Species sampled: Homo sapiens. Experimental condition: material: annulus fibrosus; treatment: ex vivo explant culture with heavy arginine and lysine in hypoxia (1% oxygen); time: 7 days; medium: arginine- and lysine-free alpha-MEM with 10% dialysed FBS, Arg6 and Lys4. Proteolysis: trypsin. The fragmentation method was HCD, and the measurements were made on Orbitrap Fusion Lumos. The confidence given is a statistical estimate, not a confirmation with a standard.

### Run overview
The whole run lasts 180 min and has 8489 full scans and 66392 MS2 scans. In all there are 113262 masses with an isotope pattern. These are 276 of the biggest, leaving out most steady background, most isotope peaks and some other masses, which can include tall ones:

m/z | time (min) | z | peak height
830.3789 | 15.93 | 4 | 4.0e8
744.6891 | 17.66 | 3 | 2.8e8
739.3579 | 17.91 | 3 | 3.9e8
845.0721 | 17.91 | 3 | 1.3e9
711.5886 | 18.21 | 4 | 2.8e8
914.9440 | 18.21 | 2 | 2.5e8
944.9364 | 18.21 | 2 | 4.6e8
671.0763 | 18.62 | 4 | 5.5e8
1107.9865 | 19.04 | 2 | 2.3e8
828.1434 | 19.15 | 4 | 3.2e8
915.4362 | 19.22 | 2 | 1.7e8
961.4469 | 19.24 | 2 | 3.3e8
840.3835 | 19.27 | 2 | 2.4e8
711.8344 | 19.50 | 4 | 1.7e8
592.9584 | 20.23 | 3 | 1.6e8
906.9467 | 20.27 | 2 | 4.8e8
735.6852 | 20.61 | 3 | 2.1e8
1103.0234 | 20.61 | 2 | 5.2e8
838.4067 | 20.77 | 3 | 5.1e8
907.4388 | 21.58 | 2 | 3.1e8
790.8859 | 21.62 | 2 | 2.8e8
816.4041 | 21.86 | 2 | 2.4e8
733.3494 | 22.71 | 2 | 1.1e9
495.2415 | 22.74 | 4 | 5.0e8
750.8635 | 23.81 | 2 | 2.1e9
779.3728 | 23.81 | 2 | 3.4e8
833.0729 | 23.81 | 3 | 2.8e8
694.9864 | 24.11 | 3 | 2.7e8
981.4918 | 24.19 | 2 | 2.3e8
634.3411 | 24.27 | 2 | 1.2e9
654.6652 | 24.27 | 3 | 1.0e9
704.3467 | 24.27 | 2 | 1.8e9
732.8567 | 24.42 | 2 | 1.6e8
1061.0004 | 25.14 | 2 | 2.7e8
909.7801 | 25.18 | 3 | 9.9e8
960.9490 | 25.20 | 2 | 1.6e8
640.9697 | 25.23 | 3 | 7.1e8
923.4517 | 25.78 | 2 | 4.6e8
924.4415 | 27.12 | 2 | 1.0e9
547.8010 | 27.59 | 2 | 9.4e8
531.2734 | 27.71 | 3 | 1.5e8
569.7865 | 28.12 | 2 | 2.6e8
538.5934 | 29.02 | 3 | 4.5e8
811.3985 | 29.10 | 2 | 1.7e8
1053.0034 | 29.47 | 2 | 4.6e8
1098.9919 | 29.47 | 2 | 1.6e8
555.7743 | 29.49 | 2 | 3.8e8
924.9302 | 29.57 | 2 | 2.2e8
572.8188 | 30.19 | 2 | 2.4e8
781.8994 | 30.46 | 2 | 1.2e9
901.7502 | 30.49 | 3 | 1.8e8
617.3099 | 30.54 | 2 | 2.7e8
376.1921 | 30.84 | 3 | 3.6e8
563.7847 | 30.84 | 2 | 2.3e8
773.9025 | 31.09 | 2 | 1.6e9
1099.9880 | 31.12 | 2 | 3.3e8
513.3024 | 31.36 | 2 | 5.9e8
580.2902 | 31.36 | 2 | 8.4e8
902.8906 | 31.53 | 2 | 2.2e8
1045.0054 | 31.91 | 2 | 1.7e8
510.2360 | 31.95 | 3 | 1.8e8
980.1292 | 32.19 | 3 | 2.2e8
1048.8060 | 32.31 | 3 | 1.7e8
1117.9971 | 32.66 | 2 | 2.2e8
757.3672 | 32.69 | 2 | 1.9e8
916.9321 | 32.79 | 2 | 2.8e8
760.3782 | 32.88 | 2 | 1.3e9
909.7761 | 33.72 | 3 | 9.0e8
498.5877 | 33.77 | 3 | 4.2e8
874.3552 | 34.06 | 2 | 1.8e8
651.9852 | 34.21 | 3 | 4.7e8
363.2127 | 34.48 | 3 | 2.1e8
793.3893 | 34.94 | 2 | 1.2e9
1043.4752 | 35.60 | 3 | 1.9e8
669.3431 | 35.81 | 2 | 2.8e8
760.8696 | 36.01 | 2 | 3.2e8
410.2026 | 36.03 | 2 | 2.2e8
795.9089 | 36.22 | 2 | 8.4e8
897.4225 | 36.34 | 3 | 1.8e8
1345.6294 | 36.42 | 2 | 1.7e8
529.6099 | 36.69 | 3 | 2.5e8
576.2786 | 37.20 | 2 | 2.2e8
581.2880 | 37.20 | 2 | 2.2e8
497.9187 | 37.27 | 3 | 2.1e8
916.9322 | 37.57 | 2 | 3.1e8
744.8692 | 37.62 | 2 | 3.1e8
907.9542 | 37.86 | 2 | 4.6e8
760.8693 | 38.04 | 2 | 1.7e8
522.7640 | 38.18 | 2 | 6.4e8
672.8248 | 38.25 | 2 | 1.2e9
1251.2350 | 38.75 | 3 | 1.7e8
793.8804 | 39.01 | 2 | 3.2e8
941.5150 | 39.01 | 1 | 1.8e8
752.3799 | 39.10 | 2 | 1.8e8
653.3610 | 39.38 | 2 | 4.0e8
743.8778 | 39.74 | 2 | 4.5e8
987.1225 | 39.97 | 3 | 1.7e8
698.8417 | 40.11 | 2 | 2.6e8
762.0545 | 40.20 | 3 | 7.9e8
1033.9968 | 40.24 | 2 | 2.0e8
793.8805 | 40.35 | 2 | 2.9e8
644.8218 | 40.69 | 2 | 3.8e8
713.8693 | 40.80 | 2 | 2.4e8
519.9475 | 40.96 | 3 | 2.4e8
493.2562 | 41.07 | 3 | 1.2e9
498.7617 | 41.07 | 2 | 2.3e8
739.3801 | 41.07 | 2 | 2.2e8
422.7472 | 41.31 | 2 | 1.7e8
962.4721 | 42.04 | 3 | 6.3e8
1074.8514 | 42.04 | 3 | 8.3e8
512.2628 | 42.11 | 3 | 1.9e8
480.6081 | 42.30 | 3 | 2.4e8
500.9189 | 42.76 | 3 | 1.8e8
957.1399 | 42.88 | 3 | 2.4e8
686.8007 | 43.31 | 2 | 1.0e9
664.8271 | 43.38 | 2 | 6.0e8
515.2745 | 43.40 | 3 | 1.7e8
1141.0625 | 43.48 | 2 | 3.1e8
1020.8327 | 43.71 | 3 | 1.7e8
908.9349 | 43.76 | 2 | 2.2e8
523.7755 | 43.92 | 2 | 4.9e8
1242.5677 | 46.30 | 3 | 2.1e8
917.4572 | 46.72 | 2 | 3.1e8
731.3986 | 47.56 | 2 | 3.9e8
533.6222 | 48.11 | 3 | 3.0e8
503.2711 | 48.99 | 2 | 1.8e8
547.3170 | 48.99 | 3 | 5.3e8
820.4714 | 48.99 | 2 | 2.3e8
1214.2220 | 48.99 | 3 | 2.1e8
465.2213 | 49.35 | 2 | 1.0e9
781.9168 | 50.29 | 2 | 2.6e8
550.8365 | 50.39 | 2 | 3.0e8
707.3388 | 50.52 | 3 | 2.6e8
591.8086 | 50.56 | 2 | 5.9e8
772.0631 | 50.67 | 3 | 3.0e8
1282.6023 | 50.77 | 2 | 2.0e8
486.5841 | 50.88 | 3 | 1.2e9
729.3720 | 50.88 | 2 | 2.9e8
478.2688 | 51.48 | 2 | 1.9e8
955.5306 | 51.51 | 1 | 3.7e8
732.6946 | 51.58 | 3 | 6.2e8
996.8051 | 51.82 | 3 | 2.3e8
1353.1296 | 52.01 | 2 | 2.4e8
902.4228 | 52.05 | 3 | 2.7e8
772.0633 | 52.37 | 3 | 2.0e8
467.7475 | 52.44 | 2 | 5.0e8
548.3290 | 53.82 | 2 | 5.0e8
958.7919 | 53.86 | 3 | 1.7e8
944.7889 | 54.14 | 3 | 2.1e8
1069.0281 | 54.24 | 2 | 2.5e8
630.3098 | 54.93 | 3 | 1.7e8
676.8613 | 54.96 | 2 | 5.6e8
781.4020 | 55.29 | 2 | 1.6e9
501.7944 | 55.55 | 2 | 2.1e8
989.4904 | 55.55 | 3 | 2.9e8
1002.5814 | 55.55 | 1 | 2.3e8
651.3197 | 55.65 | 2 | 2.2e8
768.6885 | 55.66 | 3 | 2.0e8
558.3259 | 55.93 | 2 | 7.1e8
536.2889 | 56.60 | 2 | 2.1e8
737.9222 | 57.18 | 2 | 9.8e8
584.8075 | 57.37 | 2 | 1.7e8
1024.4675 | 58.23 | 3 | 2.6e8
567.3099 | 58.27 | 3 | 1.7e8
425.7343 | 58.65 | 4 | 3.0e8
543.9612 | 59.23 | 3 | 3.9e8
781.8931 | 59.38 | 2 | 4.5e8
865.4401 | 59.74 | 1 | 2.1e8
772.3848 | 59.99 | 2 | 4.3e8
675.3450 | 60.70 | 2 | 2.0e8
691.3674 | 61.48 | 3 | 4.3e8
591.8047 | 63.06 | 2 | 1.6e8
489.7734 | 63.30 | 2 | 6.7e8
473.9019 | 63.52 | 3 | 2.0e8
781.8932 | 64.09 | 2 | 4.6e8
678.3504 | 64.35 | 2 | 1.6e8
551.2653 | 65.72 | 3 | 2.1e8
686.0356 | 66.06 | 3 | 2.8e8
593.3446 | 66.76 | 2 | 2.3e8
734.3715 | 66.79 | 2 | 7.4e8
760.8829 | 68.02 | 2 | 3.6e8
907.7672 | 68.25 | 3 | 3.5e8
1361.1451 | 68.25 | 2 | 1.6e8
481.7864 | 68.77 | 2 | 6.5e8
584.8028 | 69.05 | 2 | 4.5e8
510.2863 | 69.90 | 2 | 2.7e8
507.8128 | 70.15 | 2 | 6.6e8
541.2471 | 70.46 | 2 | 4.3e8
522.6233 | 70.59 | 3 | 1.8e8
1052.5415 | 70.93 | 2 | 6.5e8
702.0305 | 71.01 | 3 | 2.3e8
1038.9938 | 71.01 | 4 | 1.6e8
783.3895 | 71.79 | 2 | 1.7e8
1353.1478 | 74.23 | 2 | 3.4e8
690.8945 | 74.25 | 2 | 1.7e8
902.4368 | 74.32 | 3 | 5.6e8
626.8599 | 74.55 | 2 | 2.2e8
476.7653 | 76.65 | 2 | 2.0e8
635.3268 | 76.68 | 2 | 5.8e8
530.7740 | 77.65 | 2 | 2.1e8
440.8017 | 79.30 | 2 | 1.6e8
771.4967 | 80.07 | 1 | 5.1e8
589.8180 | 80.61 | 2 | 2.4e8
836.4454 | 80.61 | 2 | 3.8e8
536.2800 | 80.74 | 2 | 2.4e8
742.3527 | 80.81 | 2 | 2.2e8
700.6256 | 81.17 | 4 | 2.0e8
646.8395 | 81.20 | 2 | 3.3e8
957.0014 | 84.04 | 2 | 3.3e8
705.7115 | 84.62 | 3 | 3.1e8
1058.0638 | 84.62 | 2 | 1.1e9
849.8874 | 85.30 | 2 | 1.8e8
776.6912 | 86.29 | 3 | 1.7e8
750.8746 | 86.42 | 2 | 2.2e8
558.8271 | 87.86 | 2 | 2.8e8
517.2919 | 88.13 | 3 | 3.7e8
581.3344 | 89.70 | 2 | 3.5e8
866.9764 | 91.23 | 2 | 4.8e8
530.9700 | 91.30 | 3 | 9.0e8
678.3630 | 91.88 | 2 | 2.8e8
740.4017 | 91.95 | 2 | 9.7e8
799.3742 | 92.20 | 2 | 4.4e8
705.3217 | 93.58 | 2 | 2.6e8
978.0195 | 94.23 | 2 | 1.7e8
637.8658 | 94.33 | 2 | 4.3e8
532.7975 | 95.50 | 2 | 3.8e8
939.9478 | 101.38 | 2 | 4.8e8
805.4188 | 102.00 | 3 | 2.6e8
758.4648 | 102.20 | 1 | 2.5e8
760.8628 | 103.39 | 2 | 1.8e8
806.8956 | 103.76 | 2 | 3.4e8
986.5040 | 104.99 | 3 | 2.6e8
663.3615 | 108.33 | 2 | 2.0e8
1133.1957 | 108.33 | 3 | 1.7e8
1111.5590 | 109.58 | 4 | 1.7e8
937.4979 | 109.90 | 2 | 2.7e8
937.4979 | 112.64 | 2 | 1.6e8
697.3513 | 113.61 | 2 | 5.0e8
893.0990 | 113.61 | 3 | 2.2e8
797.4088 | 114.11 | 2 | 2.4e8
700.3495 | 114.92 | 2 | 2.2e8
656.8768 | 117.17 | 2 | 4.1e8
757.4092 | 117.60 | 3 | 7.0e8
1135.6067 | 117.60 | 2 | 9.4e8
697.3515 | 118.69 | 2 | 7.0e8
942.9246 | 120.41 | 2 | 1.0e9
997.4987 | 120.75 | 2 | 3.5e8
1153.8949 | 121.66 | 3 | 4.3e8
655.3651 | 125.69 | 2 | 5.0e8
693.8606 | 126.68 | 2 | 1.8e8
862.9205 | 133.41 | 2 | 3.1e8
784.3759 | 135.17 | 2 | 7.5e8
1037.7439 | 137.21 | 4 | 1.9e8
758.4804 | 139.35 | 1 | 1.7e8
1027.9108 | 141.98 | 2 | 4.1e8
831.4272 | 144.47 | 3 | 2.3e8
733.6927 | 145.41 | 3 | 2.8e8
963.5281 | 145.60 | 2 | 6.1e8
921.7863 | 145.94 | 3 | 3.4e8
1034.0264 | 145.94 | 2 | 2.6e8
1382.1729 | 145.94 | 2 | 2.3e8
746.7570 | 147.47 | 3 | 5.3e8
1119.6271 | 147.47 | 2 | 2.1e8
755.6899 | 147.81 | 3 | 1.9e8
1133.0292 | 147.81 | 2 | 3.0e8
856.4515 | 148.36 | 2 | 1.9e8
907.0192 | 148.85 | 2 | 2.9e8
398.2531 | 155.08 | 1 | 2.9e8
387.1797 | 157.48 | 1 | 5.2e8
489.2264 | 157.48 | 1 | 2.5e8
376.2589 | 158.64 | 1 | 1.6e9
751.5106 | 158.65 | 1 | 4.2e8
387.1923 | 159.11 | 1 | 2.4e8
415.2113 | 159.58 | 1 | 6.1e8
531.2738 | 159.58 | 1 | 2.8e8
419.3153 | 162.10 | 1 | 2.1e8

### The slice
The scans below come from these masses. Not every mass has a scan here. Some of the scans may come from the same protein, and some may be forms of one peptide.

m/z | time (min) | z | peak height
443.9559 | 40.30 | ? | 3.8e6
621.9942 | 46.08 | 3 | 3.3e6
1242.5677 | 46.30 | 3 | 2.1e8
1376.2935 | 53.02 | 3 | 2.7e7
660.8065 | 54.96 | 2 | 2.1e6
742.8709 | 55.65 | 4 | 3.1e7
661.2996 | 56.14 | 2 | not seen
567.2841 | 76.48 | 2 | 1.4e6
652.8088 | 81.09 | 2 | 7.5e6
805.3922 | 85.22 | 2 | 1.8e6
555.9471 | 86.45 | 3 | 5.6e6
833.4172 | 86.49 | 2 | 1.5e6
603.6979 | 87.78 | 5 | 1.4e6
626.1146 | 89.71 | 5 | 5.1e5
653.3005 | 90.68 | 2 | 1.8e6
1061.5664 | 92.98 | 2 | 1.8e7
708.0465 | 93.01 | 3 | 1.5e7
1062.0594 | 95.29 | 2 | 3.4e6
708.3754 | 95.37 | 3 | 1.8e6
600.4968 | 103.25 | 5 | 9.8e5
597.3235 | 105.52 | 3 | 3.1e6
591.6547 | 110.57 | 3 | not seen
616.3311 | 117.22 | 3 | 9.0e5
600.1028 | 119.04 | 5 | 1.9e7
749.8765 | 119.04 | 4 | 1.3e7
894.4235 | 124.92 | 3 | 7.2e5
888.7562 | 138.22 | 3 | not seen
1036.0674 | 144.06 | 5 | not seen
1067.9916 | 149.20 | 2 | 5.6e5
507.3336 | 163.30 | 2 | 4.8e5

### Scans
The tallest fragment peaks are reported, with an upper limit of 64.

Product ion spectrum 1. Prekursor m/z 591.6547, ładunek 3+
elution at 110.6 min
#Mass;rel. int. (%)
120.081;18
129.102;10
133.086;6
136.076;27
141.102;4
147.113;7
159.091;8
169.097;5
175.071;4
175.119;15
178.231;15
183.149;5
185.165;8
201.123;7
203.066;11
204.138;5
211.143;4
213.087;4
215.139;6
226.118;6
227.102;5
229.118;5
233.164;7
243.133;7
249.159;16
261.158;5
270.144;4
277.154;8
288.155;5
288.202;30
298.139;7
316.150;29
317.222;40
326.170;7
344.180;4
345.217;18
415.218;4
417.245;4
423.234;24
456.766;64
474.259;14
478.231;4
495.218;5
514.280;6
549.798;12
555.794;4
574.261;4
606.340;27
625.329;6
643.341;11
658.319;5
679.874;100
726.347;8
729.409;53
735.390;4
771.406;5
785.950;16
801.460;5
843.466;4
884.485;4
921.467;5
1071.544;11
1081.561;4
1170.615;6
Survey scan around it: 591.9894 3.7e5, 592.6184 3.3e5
Peptide: SDLVFLADLRPEEIR (firm, 99%)
Ions assigned: 175.12 y1 | 288.20 y2 | 417.25 y3 | 643.34 y5 | 456.77 y7²⁺ | 514.28 y8²⁺ | 549.80 y9²⁺ | 606.34 y10²⁺ | 679.87 y11²⁺ | 729.41 y12²⁺ | 785.95 y13²⁺ | 843.47 y14²⁺ | 203.07 b2 | 316.15 b3 | 415.22 b4 | 625.33 y5-H2O | 1081.56 y9-NH3 | 298.14 b3-H2O | 175.07 a2 | 288.16 a3 | 201.12 int. DL-CO | 215.14 int. EI-CO | 227.10 int. PE | 229.12 int. DL | 233.16 int. FL-CO | 243.13 int. EI | 261.16 int. FL | 120.08 immonium F

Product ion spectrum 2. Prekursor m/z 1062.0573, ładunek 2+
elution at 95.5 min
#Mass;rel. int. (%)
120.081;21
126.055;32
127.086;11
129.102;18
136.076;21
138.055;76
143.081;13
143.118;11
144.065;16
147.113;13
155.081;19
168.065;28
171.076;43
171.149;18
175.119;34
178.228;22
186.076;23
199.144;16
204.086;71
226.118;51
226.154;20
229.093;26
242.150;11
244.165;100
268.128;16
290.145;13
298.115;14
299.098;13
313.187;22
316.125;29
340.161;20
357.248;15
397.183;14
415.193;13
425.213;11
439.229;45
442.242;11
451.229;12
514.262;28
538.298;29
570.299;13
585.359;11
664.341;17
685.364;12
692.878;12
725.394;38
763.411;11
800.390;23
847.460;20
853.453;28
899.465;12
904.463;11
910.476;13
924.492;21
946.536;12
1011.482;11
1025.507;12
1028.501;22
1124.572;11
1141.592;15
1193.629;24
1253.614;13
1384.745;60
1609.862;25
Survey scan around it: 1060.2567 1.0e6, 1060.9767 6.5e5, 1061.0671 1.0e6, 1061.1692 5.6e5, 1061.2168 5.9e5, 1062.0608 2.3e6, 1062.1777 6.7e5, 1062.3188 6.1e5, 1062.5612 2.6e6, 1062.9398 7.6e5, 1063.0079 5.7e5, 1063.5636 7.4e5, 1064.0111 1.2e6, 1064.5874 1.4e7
Peptide: VVNNSPQPQNVVFDVQ(+0.98)IPK (firm, 98%)
Ions assigned: 147.11 y1 | 244.17 y2 | 357.25 y3 | 585.36 y5 | 847.46 y7 | 1384.75 y12 | 692.88 y12²⁺ | 1609.86 y14 | 199.14 b2 | 313.19 b3 | 514.26 b5 | 129.10 y1-H2O | 226.15 y2-H2O | 171.15 a2 | 298.12 int. NNS-H2O | 316.13 int. NNS | 340.16 int. PQN | 415.19 int. VNNS | 439.23 int. PQNV | 451.23 int. PQPQ | 538.30 int. PQNVV | 664.34 int. PQPQNV | 685.36 int. PQNVVF | 120.08 immonium F

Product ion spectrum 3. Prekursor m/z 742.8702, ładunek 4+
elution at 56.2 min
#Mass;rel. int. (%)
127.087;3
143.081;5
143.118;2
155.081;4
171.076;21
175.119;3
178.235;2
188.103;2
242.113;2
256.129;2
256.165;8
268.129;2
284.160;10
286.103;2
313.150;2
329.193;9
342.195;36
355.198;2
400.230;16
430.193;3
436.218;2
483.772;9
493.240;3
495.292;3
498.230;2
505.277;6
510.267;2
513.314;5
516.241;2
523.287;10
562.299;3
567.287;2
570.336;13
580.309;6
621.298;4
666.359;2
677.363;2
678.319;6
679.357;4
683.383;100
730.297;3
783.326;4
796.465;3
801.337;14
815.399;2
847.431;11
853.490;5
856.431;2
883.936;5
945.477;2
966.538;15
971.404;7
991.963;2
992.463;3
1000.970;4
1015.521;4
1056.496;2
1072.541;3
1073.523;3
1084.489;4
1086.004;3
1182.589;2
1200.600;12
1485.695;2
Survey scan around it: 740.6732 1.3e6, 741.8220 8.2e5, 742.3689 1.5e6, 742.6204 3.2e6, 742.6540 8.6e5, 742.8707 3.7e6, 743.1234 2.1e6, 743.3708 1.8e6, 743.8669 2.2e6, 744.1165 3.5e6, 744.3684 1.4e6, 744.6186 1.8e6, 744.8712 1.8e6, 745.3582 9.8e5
Peptide: no reliable match

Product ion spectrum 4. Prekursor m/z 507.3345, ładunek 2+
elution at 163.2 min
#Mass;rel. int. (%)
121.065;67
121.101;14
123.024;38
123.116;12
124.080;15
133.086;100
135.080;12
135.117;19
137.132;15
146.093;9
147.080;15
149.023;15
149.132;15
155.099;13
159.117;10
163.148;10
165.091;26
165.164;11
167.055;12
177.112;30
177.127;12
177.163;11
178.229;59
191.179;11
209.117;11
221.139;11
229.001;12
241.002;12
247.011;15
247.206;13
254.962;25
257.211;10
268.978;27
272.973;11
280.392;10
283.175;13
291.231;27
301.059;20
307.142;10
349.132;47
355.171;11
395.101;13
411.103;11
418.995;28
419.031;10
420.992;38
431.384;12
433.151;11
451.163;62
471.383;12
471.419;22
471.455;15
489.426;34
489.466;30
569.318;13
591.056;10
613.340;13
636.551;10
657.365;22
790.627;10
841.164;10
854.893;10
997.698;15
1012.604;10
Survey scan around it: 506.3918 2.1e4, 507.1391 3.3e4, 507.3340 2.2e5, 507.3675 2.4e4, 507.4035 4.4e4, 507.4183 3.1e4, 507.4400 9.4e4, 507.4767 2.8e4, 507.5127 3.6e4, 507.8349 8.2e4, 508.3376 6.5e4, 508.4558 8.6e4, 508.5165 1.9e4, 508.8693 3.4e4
Peptide: no peptide assigned

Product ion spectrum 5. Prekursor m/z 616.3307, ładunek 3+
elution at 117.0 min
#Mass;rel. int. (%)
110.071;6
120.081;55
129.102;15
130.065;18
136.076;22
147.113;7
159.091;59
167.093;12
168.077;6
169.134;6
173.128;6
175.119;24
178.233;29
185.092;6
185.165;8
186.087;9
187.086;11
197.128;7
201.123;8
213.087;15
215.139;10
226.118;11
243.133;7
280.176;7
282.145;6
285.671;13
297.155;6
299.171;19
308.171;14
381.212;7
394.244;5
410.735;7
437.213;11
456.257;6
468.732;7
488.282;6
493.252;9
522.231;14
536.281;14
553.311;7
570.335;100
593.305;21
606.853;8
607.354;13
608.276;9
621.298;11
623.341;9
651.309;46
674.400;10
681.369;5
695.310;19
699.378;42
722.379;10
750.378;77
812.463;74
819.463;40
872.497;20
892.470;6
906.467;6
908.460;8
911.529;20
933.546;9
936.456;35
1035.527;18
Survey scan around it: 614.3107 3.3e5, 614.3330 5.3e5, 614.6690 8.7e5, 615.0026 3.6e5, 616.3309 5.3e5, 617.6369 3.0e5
Peptide: H(+57.02)LEVDVWVIEPQGLR (tentative, 55%); (+57.02)-HLEVDVWVIEPQGLR (speculative, 15%)
Ions assigned, assuming the first: 175.12 y1 | 570.34 y5 | 285.67 y5²⁺ | 699.38 y6 | 812.46 y7 | 911.53 y8 | 308.17 b2 | 437.21 b3 | 536.28 b4 | 651.31 b5 | 750.38 b6 | 936.46 b7 | 468.73 b7²⁺ | 1035.53 b8 | 456.26 y4-NH3 | 553.31 y5-NH3 | 681.37 y6-H2O | 167.09 a1 | 280.18 a2 | 722.38 a6 | 908.46 a7 | 186.09 int. QG | 215.14 int. LE-CO | 226.12 int. PQ | 243.13 int. LE | 299.17 int. QGL | 110.07 immonium H | 159.09 immonium W

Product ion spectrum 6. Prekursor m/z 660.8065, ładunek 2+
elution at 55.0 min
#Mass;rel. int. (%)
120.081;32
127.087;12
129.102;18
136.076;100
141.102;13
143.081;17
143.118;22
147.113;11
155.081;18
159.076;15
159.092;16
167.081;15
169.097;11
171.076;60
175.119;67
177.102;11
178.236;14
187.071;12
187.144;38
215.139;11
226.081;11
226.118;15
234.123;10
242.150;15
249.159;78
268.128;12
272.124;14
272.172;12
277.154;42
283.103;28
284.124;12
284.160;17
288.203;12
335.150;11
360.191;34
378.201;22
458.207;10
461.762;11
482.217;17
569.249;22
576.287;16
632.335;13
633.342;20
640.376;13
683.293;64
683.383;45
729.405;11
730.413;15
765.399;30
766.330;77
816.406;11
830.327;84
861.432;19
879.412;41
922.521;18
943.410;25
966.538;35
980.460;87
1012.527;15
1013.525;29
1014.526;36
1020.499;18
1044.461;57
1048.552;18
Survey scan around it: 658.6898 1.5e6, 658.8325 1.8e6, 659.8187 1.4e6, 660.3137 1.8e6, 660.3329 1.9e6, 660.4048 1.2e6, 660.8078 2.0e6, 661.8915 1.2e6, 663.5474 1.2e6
Peptide: LYTIM(+15.99)NSFC(+57.02)R (firm, 99%)
Ions assigned: 175.12 y1 | 335.15 y2 | 482.22 y3 | 569.25 y4 | 683.29 y5 | 830.33 y6 | 943.41 y7 | 1044.46 y8 | 277.15 b2 | 378.20 b3 | 766.33 y6-CH4SO | 879.41 y7-CH4SO | 980.46 y8-CH4SO | 360.19 b3-H2O | 249.16 a2 | 120.08 immonium F | 136.08 immonium Y

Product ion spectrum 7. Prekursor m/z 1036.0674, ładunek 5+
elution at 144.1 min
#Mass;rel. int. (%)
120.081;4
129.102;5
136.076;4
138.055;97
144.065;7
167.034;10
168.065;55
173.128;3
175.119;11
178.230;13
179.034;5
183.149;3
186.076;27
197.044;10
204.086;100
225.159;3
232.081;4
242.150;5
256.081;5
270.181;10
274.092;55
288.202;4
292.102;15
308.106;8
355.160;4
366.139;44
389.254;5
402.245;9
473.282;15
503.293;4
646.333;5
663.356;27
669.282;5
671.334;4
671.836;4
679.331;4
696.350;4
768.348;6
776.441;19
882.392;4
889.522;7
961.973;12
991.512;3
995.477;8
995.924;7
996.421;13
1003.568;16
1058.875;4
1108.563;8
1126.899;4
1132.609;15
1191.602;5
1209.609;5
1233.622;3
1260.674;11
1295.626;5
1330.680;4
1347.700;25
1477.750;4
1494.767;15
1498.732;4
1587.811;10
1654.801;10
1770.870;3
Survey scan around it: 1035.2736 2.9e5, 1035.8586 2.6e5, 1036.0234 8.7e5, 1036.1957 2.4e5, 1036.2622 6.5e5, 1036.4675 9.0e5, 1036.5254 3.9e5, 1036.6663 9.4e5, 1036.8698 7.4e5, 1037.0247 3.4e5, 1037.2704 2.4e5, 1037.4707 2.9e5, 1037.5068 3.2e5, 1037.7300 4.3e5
Peptide: unidentified

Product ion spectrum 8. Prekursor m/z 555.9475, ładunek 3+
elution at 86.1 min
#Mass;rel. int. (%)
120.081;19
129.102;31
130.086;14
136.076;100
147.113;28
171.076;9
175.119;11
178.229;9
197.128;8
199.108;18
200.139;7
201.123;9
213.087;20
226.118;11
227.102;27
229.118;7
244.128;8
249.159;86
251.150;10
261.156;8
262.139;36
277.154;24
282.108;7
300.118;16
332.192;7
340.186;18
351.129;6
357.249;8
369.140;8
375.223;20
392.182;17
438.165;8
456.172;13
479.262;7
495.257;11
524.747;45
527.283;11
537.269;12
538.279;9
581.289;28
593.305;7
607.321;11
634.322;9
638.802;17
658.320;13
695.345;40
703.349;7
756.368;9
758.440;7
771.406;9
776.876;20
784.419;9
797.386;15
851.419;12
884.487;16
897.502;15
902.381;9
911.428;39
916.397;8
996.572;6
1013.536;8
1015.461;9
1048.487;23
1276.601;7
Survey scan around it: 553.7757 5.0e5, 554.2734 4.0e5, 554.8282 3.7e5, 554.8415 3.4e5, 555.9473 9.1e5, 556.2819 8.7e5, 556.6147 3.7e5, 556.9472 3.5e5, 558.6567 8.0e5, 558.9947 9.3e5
Peptide: LYLDIHNYC(+57.02)VLDK (firm, 99%)
Ions assigned: 147.11 y1 | 262.14 y2 | 375.22 y3 | 634.32 y5 | 797.39 y6 | 911.43 y7 | 1048.49 y8 | 524.75 y8²⁺ | 581.29 y9²⁺ | 1276.60 y10 | 638.80 y10²⁺ | 695.35 y11²⁺ | 776.88 y12²⁺ | 277.15 b2 | 129.10 y1-H2O | 130.09 y1-NH3 | 244.13 y2-H2O | 249.16 a2 | 201.12 int. LD-CO | 229.12 int. LD | 251.15 int. IH | 392.18 int. YLD | 479.26 int. LDIH | 136.08 immonium Y

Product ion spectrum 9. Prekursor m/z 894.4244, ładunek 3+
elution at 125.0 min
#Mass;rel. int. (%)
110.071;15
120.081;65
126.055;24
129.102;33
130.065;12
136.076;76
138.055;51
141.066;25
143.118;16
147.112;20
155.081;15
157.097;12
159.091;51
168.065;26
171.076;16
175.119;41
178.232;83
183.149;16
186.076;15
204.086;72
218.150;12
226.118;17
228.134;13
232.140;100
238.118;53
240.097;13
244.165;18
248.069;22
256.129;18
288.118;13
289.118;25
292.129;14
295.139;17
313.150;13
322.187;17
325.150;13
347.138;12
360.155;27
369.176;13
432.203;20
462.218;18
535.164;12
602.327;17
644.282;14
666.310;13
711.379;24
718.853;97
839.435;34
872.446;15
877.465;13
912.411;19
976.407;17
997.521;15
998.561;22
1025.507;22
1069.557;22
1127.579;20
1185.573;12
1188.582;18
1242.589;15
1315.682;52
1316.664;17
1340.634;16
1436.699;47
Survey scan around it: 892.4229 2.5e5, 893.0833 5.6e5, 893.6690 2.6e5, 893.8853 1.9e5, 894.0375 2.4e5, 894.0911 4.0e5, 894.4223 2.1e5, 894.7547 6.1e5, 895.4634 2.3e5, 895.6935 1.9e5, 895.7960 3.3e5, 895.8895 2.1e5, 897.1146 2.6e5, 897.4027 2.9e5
Peptide: TRPEVQQWYQQFLYM(+15.99)GFDEAK as its M+1 isotope (firm, 98%)
Ions assigned: 147.11 y1 | 218.15 y2 | 462.22 y4 | 666.31 y6 | 976.41 y8 | 711.38 b6 | 839.44 b7 | 1025.51 b8 | 1188.58 b9 | 129.10 y1-H2O | 325.15 y6-NH3²⁺ | 912.41 y14-H2O²⁺ | 997.52 a8 | 1340.63 prec²⁺ | 120.08 immonium F | 136.08 immonium Y | 159.09 immonium W

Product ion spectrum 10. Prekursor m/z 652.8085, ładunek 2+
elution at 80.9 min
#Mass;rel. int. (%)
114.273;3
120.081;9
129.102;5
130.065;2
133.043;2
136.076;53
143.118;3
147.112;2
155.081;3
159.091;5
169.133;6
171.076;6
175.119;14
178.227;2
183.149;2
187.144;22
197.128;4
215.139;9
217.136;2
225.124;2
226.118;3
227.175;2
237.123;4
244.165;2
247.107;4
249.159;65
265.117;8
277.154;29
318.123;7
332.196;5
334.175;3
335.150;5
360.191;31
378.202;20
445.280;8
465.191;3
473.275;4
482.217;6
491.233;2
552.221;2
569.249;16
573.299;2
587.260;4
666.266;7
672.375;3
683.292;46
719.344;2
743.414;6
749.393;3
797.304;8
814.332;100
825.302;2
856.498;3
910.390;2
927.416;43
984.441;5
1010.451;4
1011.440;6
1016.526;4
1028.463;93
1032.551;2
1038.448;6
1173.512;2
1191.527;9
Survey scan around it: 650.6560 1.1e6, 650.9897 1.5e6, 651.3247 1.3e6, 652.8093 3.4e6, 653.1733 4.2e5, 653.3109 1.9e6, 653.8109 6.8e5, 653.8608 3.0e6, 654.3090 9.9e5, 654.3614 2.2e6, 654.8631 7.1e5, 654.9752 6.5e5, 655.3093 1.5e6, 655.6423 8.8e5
Compared with scan 6, this peptide measures about 16.00 Da lighter. Shared peaks include scan 6's b2, b3, y1, y2, y3, y4 and y5. Moved by the same mass: scan 6's y6 to 814.33, y7 to 927.42, y8 to 1028.46.
Peptide: LYTIMNSFC(+57.02)R (firm, 99%)
Ions assigned: 175.12 y1 | 335.15 y2 | 482.22 y3 | 569.25 y4 | 683.29 y5 | 814.33 y6 | 927.42 y7 | 1028.46 y8 | 1191.53 y9 | 277.15 b2 | 378.20 b3 | 318.12 y2-NH3 | 465.19 y3-NH3 | 552.22 y4-NH3 | 666.27 y5-NH3 | 797.30 y6-NH3 | 910.39 y7-NH3 | 1010.45 y8-H2O | 1011.44 y8-NH3 | 1173.51 y9-H2O | 587.26 y9-H2O²⁺ | 360.19 b3-H2O | 473.28 b4-H2O | 719.34 b6-NH3 | 249.16 a2 | 187.14 int. TI-CO | 197.13 int. TI-H2O | 215.14 int. TI | 237.12 int. YT-CO | 247.11 int. YT-H2O | 265.12 int. YT | 120.08 immonium F | 133.04 immonium C(cam) | 136.08 immonium Y

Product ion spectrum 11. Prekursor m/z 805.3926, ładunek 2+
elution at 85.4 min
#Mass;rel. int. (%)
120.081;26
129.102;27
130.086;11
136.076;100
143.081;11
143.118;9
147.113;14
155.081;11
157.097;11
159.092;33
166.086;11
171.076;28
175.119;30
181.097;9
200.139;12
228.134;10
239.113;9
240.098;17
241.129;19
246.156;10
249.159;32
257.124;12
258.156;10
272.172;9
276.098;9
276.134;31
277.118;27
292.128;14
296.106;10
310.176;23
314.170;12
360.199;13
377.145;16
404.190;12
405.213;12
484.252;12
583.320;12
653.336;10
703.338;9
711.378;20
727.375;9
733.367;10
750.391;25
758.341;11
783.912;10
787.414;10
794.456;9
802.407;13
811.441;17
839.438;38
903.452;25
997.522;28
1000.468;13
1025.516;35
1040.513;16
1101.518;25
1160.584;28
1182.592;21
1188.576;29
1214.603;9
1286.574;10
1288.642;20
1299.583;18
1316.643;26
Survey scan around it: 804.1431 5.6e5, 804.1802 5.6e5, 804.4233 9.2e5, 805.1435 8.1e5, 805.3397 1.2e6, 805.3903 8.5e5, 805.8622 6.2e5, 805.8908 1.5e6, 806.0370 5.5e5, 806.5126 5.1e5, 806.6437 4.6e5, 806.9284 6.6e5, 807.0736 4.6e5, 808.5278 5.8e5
Peptide: TRPEVQQWYQQF (firm, 99%)
Ions assigned: 166.09 y1 | 258.16 b2 | 484.25 b4 | 583.32 b5 | 711.38 b6 | 839.44 b7 | 1025.52 b8 | 1188.58 b9 | 1316.64 b10 | 276.13 y2-H2O | 277.12 y2-NH3 | 404.19 y3-H2O | 241.13 b2-NH3 | 811.44 a7 | 997.52 a8 | 1160.58 a9 | 1288.64 a10 | 120.08 immonium F | 136.08 immonium Y | 159.09 immonium W

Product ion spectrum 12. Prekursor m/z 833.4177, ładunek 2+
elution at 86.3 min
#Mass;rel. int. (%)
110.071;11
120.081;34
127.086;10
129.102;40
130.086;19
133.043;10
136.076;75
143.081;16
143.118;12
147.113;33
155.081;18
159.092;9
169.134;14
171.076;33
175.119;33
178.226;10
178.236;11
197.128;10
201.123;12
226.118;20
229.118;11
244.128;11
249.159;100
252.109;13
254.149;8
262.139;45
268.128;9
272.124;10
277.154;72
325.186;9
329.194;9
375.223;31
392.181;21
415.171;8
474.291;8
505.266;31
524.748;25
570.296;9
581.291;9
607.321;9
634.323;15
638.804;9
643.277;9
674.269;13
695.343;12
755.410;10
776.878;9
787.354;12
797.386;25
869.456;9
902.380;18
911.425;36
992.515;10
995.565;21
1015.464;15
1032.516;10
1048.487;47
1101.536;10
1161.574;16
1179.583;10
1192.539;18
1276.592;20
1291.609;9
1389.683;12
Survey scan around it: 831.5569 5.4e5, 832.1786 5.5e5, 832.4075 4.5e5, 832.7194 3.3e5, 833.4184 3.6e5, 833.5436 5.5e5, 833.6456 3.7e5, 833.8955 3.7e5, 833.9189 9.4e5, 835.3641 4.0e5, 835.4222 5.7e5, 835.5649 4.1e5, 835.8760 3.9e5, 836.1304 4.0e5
Same neutral mass as scan 8, at another charge and at about the same time. Recurring here: that scan's y7, y8, y8²⁺, y9²⁺, y10, y10²⁺, y11²⁺ and y12²⁺.
Peptide: LYLDIHNYC(+57.02)VLDK (firm, 99%)
Ions assigned: 147.11 y1 | 262.14 y2 | 375.22 y3 | 474.29 y4 | 634.32 y5 | 797.39 y6 | 911.43 y7 | 1048.49 y8 | 524.75 y8²⁺ | 1161.57 y9 | 581.29 y9²⁺ | 1276.59 y10 | 638.80 y10²⁺ | 1389.68 y11 | 695.34 y11²⁺ | 776.88 y12²⁺ | 277.15 b2 | 505.27 b4 | 755.41 b6 | 869.46 b7 | 1032.52 b8 | 1192.54 b9 | 1291.61 b10 | 129.10 y1-H2O | 130.09 y1-NH3 | 244.13 y2-H2O | 249.16 a2 | 201.12 int. LD-CO | 229.12 int. LD | 252.11 int. HN | 392.18 int. YLD | 415.17 int. HNY | 110.07 immonium H | 133.04 immonium C(cam) | 136.08 immonium Y

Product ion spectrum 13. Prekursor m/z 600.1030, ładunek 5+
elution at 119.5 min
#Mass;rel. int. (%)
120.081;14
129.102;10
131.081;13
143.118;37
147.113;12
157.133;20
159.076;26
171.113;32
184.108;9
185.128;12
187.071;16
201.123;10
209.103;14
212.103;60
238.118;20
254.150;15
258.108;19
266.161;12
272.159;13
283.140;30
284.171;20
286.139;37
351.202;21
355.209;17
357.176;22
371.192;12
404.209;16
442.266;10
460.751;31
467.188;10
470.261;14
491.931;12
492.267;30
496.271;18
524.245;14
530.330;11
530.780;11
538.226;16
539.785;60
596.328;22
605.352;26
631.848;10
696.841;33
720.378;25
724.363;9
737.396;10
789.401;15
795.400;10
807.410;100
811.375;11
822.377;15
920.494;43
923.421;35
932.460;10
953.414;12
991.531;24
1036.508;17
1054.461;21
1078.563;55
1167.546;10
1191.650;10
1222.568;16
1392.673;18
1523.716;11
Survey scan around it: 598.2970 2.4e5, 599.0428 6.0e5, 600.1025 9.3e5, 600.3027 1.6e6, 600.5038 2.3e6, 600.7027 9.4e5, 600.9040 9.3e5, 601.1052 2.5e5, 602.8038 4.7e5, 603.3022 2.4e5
Peptide: VADALTNAVAHVDDMPNALSALSDLHAHK (firm, 99%)
Ions assigned: 147.11 y1 | 284.17 y2 | 355.21 y3 | 492.27 y4 | 605.35 y5 | 720.38 y6 | 807.41 y7 | 404.21 y7²⁺ | 920.49 y8 | 460.75 y8²⁺ | 991.53 y9 | 496.27 y9²⁺ | 1078.56 y10 | 539.79 y10²⁺ | 1191.65 y11 | 596.33 y11²⁺ | 631.85 y12²⁺ | 737.40 y14²⁺ | 491.93 y14³⁺ | 171.11 b2 | 286.14 b3 | 357.18 b4 | 470.26 b5 | 1392.67 b14 | 696.84 b14²⁺ | 1523.72 b15 | 129.10 y1-H2O | 266.16 y2-H2O | 789.40 y7-H2O | 530.78 y10-H2O²⁺ | 143.12 a2 | 442.27 a5 | 131.08 int. SA-CO | 157.13 int. AL-CO | 159.08 int. SA | 184.11 int. PN-CO | 185.13 int. AL | 187.07 int. AD | 201.12 int. LS | 209.10 int. AH | 212.10 int. PN | 254.15 int. ALS-H2O | 258.11 int. ADA | 272.16 int. ALS | 283.14 int. PNA | 371.19 int. ADAL | 467.19 int. HVDD

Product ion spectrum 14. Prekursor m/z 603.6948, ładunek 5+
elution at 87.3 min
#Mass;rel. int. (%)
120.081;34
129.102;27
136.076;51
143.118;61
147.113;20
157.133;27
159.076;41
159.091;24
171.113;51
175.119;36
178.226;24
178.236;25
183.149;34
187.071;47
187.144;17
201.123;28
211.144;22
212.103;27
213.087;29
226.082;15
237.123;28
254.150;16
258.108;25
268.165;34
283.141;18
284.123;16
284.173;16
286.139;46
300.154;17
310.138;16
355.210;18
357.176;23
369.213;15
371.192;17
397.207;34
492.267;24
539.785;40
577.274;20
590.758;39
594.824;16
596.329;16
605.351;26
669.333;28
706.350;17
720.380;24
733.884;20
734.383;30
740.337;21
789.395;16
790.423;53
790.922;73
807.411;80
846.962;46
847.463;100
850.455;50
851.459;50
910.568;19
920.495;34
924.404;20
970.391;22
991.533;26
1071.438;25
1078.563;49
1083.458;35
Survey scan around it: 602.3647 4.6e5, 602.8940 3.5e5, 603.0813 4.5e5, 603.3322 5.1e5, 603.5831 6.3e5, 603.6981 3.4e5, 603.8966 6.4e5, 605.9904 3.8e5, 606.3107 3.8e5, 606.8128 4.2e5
Against scan 13, the neutral mass is about 17.96 Da heavier. The peaks in common include scan 13's y5, y6, y7, y8, y9, y10, y10²⁺ and y11²⁺.
Peptide: VADALTN(+0.98)AVAHVDDM(+15.99)PN(+0.98)ALSALSDLHAHK (fair, 65%); VADALTN(+0.98)AVAHVDDMP(+15.99)N(+0.98)ALSALSDLHAHK (speculative, 25%)
Ions assigned, assuming the first: 147.11 y1 | 284.17 y2 | 355.21 y3 | 492.27 y4 | 605.35 y5 | 720.38 y6 | 807.41 y7 | 920.50 y8 | 991.53 y9 | 1078.56 y10 | 539.79 y10²⁺ | 596.33 y11²⁺ | 171.11 b2 | 286.14 b3 | 357.18 b4 | 129.10 y1-H2O | 789.40 y7-H2O | 143.12 a2 | 258.11 int. ADA | 284.12 int. PN(+0.98)A | 300.15 int. DAL | 371.19 int. ADAL | 397.21 int. PN(+0.98)AL

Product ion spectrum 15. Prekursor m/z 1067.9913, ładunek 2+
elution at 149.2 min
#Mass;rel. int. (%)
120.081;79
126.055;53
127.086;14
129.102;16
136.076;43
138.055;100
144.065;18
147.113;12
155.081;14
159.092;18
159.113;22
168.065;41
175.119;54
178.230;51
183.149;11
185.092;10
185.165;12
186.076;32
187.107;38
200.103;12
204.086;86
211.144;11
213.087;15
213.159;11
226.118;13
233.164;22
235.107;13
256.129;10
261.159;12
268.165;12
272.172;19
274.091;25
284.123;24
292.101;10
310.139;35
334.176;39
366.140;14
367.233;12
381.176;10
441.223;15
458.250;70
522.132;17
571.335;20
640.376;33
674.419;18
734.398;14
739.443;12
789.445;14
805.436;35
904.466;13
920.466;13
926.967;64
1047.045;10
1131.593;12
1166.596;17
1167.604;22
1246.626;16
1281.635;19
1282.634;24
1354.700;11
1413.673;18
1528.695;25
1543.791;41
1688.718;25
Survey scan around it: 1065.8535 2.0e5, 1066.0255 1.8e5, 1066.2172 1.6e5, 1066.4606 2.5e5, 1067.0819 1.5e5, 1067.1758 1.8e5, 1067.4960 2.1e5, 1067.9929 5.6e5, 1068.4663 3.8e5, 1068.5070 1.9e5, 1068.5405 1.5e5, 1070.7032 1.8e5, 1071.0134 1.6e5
Peptide: SVFLC(+57.02)DMDVFDAYLPWR as its M+1 isotope (firm, 99%)
Ions assigned: 175.12 y1 | 458.25 y3 | 571.34 y4 | 734.40 y5 | 805.44 y6 | 920.47 y7 | 1166.60 y9 | 1281.64 y10 | 187.11 b2 | 334.18 b3 | 441.22 y3-NH3 | 159.11 a2 | 522.13 int. C(+57.02)DMD | 120.08 immonium F | 136.08 immonium Y | 159.09 immonium W | 1167.60 y9+i | 1282.63 y10+i

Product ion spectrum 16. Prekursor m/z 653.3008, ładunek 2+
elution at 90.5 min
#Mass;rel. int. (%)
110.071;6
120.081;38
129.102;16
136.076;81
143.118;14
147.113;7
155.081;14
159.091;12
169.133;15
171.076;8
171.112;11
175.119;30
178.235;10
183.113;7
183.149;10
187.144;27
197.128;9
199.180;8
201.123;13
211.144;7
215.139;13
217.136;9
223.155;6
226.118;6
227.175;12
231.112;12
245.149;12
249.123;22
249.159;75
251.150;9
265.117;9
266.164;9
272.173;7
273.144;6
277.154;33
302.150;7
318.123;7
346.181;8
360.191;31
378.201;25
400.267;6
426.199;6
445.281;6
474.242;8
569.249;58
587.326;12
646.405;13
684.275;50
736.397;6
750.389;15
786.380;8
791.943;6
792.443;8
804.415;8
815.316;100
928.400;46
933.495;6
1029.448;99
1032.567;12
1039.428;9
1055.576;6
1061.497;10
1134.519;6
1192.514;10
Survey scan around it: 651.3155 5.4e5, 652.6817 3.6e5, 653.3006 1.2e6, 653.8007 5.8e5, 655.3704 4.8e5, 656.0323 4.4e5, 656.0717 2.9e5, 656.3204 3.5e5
Compared with scan 10, this peptide measures about 0.98 Da heavier. Recurring here: that scan's b2, b3, y1 and y4. Shifted by that mass: scan 10's y5 to 684.28, y6 to 815.32, y7 to 928.40, y8 to 1029.45, y9 to 1192.51.
Peptide: LYTIMN(+0.98)SFC(+57.02)R (firm, 99%)
Ions assigned: 175.12 y1 | 569.25 y4 | 684.28 y5 | 815.32 y6 | 928.40 y7 | 1029.45 y8 | 1192.51 y9 | 277.15 b2 | 378.20 b3 | 318.12 y2-NH3 | 360.19 b3-H2O | 249.16 a2 | 187.14 int. TI-CO | 197.13 int. TI-H2O | 215.14 int. TI | 265.12 int. YT | 346.18 int. TIM | 120.08 immonium F | 136.08 immonium Y

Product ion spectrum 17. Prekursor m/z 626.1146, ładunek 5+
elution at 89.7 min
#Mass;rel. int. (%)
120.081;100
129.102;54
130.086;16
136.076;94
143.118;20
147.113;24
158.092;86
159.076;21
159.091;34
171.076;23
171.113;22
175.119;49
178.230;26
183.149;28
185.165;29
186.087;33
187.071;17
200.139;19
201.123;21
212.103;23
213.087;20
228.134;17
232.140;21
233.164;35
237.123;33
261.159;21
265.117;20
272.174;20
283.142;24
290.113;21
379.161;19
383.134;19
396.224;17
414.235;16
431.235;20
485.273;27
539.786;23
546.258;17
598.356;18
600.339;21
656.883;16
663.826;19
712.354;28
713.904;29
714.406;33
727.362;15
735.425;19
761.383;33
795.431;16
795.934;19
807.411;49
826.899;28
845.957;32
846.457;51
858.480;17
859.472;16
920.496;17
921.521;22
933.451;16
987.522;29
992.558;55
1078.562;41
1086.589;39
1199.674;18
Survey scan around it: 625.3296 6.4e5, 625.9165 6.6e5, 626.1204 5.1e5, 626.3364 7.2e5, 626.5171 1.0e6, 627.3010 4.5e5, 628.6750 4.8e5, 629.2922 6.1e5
Compared with scan 13, the neutral mass is about 130.06 Da heavier. Shared peaks include scan 13's y1, y7, y8, y10 and y10²⁺.
Peptide: KVADALTN(+0.98)AVAHVDDMPN(+0.98)ALSALSDLHAHK (fair, 70%)
Ions assigned: 147.11 y1 | 807.41 y7 | 920.50 y8 | 1078.56 y10 | 539.79 y10²⁺ | 414.24 b4 | 485.27 b5 | 598.36 b6 | 431.24 b13³⁺ | 761.38 b15²⁺ | 826.90 b16²⁺ | 129.10 y1-H2O | 130.09 y1-NH3 | 396.22 b4-H2O

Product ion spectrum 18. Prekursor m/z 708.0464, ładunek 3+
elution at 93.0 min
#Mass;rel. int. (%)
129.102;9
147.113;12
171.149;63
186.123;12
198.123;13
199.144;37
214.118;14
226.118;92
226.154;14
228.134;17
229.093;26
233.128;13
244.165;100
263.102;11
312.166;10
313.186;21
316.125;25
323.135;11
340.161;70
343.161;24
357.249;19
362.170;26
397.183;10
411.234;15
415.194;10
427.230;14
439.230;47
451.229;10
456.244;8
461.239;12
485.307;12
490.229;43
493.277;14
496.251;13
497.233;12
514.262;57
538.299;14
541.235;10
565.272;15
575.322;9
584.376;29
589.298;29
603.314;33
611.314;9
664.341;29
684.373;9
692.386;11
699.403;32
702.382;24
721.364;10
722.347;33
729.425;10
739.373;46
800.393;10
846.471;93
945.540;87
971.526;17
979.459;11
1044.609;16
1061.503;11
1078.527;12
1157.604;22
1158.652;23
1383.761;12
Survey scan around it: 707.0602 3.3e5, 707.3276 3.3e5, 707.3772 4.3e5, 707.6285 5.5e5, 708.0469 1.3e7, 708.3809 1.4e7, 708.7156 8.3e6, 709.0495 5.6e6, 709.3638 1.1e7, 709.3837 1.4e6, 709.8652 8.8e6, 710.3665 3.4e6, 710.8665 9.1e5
Relative to scan 2, the neutral mass is about 0.98 Da lighter. The peaks in common include that scan's b2, b3, b5, y1, y2 and y3. Moved by the same mass, divided by the ion's charge: scan 2's y5 to 584.38, y7 to 846.47, y12 to 1383.76, y12²⁺ to 692.39.
Peptide: VVNNSPQPQNVVFDVQIPK (firm, 99%)
Ions assigned: 147.11 y1 | 244.17 y2 | 357.25 y3 | 485.31 y4 | 584.38 y5 | 699.40 y6 | 846.47 y7 | 945.54 y8 | 1044.61 y9 | 1158.65 y10 | 1383.76 y12 | 692.39 y12²⁺ | 199.14 b2 | 313.19 b3 | 427.23 b4 | 514.26 b5 | 611.31 b6 | 739.37 b7 | 1078.53 b10 | 129.10 y1-H2O | 226.15 y2-H2O | 496.25 b5-H2O | 497.23 b5-NH3 | 721.36 b7-H2O | 722.35 b7-NH3 | 1061.50 b10-NH3 | 171.15 a2 | 186.12 int. VN-CO | 198.12 int. PQ-CO | 214.12 int. VN | 226.12 int. PQ | 228.13 int. VQ | 229.09 int. NN | 263.10 int. FD | 316.13 int. NNS | 340.16 int. PQN | 343.16 int. DVQ | 362.17 int. VFD | 415.19 int. VNNS | 439.23 int. PQNV | 451.23 int. PQPQ | 456.24 int. DVQI | 461.24 int. VVFD | 490.23 int. FDVQ | 538.30 int. PQNVV | 565.27 int. PQPQN | 664.34 int. PQPQNV

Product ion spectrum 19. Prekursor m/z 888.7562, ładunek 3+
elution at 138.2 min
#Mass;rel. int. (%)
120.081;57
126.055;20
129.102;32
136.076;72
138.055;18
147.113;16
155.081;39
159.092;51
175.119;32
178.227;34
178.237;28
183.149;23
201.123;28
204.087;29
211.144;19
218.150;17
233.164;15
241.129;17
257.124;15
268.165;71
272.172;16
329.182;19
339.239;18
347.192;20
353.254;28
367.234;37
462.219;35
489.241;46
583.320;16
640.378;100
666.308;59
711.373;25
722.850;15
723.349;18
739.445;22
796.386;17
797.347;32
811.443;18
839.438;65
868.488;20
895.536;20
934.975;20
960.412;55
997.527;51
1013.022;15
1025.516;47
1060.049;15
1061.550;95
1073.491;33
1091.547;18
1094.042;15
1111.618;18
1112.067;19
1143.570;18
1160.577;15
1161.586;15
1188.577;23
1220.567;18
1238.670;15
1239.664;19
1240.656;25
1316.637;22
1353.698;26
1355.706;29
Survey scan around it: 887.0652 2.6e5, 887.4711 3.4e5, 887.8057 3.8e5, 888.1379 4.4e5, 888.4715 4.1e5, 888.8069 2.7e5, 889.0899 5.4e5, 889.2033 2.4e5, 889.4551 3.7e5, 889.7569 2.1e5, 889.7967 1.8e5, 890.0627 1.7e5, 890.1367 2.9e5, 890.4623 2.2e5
Against scan 11, the neutral mass is about 1054.48 Da heavier. Recurring here: scan 11's b5, b6, b7, b8, b9 and b10. Shifted by that mass: that scan's y1 to 1220.57 (y10 here).
Peptide: TRPEVQQWYQQFLYMGFDEAK (firm, 99%)
Ions assigned: 147.11 y1 | 218.15 y2 | 347.19 y3 | 462.22 y4 | 666.31 y6 | 797.35 y7 | 960.41 y8 | 1073.49 y9 | 1220.57 y10 | 583.32 b5 | 711.37 b6 | 839.44 b7 | 1025.52 b8 | 1188.58 b9 | 1316.64 b10 | 722.85 b11²⁺ | 796.39 b12²⁺ | 129.10 y1-H2O | 201.12 y2-NH3 | 329.18 y3-H2O | 241.13 b2-NH3 | 811.44 a7 | 1160.58 a9 | 120.08 immonium F | 136.08 immonium Y | 159.09 immonium W | 723.35 b11²⁺+i | 1161.59 a9+i

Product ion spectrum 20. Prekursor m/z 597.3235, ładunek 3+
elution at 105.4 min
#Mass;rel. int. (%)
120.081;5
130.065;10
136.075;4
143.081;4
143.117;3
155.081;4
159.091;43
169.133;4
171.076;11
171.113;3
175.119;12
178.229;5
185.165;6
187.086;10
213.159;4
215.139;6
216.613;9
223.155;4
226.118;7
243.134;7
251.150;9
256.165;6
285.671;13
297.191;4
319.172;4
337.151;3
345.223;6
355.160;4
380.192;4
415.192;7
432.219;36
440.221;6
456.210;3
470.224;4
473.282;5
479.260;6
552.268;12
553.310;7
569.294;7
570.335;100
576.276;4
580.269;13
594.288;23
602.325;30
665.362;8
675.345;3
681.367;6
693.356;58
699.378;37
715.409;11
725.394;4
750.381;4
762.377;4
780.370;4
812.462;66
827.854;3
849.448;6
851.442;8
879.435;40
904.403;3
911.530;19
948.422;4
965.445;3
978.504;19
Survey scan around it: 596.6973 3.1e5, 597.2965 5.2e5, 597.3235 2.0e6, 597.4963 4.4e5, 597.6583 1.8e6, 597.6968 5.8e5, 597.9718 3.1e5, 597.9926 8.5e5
Peptide: HLEVDVWVIEPQGLR (firm, 99%)
Ions assigned: 175.12 y1 | 345.22 y3 | 473.28 y4 | 570.34 y5 | 285.67 y5²⁺ | 699.38 y6 | 812.46 y7 | 911.53 y8 | 251.15 b2 | 380.19 b3 | 479.26 b4 | 594.29 b5 | 693.36 b6 | 879.44 b7 | 440.22 b7²⁺ | 978.50 b8 | 553.31 y5-NH3 | 681.37 y6-H2O | 576.28 b5-H2O | 675.35 b6-H2O | 223.16 a2 | 665.36 a6 | 851.44 a7 | 143.12 int. GL-CO | 171.11 int. GL | 185.17 int. VI-CO | 213.16 int. VI | 215.14 int. LE-CO | 226.12 int. PQ | 243.13 int. LE | 337.15 int. EPQ-H2O | 355.16 int. EPQ | 159.09 immonium W

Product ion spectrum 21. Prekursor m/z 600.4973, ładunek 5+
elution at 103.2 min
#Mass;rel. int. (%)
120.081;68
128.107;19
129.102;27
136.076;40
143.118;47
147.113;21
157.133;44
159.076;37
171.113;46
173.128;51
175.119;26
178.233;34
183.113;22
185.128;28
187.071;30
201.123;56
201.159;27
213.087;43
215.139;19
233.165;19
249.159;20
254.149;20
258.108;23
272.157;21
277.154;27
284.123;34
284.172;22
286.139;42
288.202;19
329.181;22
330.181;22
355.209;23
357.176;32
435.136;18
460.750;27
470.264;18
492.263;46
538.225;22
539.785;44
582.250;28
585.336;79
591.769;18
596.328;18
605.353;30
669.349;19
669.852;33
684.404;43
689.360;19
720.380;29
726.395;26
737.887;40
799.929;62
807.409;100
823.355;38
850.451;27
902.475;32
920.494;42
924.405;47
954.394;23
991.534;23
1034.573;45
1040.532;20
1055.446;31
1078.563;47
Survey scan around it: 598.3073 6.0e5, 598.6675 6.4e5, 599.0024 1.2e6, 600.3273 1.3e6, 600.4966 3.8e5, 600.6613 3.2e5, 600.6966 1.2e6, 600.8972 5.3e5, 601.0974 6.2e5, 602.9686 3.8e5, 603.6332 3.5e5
Relative to scan 13, the neutral mass is about 1.97 Da heavier. The peaks in common include that scan's y6, y7, y8, y8²⁺, y9, y10, y10²⁺ and y11²⁺.
Peptide: VADALTN(+0.98)AVAHVDDMPN(+0.98)ALSALSDLHAHK (fair, 75%); VADALTNAVAHVDDMPN(+0.98)ALSALSDLHAHK as its M+1 isotope (speculative, 10%)
Ions assigned, assuming the first: 147.11 y1 | 284.17 y2 | 355.21 y3 | 492.26 y4 | 605.35 y5 | 720.38 y6 | 807.41 y7 | 920.49 y8 | 460.75 y8²⁺ | 991.53 y9 | 1078.56 y10 | 539.79 y10²⁺ | 596.33 y11²⁺ | 689.36 y13²⁺ | 737.89 y14²⁺ | 171.11 b2 | 286.14 b3 | 357.18 b4 | 470.26 b5 | 129.10 y1-H2O | 143.12 a2 | 329.18 a4 | 258.11 int. ADA | 284.12 int. PN(+0.98)A

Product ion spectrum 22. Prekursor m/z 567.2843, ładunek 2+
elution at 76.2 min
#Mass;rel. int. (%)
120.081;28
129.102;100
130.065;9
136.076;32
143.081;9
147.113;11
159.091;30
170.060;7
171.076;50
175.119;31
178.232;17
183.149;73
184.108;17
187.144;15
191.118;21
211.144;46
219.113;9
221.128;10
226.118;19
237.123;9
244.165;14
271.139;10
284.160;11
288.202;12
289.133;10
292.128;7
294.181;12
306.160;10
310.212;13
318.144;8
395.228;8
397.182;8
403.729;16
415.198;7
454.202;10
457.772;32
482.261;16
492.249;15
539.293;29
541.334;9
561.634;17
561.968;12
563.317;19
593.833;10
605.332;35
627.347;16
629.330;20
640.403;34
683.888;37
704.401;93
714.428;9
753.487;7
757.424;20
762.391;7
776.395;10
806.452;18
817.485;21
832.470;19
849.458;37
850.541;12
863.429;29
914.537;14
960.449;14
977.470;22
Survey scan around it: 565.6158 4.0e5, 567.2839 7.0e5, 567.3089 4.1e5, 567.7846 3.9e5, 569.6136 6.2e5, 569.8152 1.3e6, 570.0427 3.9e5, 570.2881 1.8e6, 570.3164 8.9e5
Peptide: (+57.02)-VNSFFSTFK (good, 90%)
Ions assigned: 147.11 y1 | 294.18 y2 | 395.23 y3 | 482.26 y4 | 629.33 y5 | 776.40 y6 | 863.43 y7 | 977.47 y8 | 271.14 b2 | 306.16 y5-H2O²⁺ | 960.45 y8-NH3 | 129.10 a1 | 120.08 immonium F

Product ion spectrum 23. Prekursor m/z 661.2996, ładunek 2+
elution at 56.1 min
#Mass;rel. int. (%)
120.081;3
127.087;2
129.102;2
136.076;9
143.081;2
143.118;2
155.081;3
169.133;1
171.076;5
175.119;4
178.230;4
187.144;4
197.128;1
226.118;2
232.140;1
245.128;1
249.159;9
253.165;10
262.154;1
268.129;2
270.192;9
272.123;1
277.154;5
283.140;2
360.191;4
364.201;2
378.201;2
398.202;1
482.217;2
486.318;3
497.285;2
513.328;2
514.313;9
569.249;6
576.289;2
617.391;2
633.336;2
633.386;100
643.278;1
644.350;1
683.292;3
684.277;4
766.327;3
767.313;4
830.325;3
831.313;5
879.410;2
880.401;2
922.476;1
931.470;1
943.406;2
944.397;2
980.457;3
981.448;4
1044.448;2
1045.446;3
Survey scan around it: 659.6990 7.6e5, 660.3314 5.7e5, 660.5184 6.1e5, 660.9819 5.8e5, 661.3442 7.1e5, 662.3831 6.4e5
Against scan 6, the neutral mass is about 0.99 Da heavier. The peaks in common include that scan's b2, b3, y1, y3 and y4. Shifted by that mass: scan 6's y5 to 684.28, y6 to 831.31, y7 to 944.40, y8 to 1045.45.
Peptide: LYTIM(+15.99)N(+0.98)SFC(+57.02)R (firm, 99%)
Ions assigned: 175.12 y1 | 482.22 y3 | 569.25 y4 | 684.28 y5 | 831.31 y6 | 944.40 y7 | 1045.45 y8 | 277.15 b2 | 378.20 b3 | 767.31 y6-CH4SO | 880.40 y7-CH4SO | 981.45 y8-CH4SO | 360.19 b3-H2O | 249.16 a2 | 120.08 immonium F | 136.08 immonium Y

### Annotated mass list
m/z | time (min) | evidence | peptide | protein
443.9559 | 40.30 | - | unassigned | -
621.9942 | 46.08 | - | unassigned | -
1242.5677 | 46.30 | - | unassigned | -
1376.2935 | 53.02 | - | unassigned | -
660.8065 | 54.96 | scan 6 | LYTIM(+15.99)NSFC(+57.02)R | CYTL1
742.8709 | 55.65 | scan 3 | unassigned | -
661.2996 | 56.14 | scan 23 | LYTIM(+15.99)N(+0.98)SFC(+57.02)R | CYTL1
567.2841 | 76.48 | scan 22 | (+57.02)-VNSFFSTFK | APOA4
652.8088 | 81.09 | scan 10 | LYTIMNSFC(+57.02)R | CYTL1
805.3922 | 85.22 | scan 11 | TRPEVQQWYQQF | ECRG4
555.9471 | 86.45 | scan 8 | LYLDIHNYC(+57.02)VLDK | CYTL1
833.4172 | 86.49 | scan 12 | LYLDIHNYC(+57.02)VLDK | CYTL1
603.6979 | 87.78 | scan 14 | VADALTN(+0.98)AVAHVDDM(+15.99)PN(+0.98)ALSALSDLHAHK (site uncertain) | HBA1 (or a close relative)
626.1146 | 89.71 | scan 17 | KVADALTN(+0.98)AVAHVDDMPN(+0.98)ALSALSDLHAHK (uncertain) | HBA1 (or a close relative), if the peptide is right
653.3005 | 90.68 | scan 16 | LYTIMN(+0.98)SFC(+57.02)R | CYTL1
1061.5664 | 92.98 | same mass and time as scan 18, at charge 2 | VVNNSPQPQNVVFDVQIPK | ITIH2
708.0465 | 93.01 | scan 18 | VVNNSPQPQNVVFDVQIPK | ITIH2
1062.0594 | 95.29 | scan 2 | VVNNSPQPQNVVFDVQ(+0.98)IPK | ITIH2
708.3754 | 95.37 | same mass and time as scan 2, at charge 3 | VVNNSPQPQNVVFDVQ(+0.98)IPK | ITIH2
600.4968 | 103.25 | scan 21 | VADALTN(+0.98)AVAHVDDMPN(+0.98)ALSALSDLHAHK (uncertain) | HBA1 (or a close relative)
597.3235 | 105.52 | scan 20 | HLEVDVWVIEPQGLR | ITIH2
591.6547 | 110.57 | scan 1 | SDLVFLADLRPEEIR | CHST14
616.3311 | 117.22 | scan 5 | H(+57.02)LEVDVWVIEPQGLR (uncertain) | ITIH2, if the peptide is right
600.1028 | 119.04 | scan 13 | VADALTNAVAHVDDMPNALSALSDLHAHK | HBA1 (or a close relative)
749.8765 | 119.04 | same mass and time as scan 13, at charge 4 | VADALTNAVAHVDDMPNALSALSDLHAHK | HBA1 (or a close relative)
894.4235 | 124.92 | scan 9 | TRPEVQQWYQQFLYM(+15.99)GFDEAK as its M+1 isotope | ECRG4
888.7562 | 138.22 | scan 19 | TRPEVQQWYQQFLYMGFDEAK | ECRG4
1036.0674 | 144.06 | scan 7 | unassigned | -
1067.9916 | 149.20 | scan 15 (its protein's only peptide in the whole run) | SVFLC(+57.02)DMDVFDAYLPWR as its M+1 isotope | CHST6 (rests on one peptide)
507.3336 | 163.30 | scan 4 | unassigned | -

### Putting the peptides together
- Scans 2, 18 and 20: 2 peptides of Inter-alpha-trypsin inhibitor heavy chain H2 (ITIH2, P19823). These scans cover residues 94-112 and 208-222 of its 946 residues. Scan 5 may belong here too.
- Scans 6, 8, 10, 12, 16 and 23: 2 peptides of Cytokine-like protein 1 (CYTL1, Q9NRR1). These scans cover residues 61-73 and 99-108 of its 136 residues.
- Scans 9, 11 and 19: 2 peptides of Augurin (ECRG4, Q9H1Z8). These scans cover residues 76-96 of its 148 residues.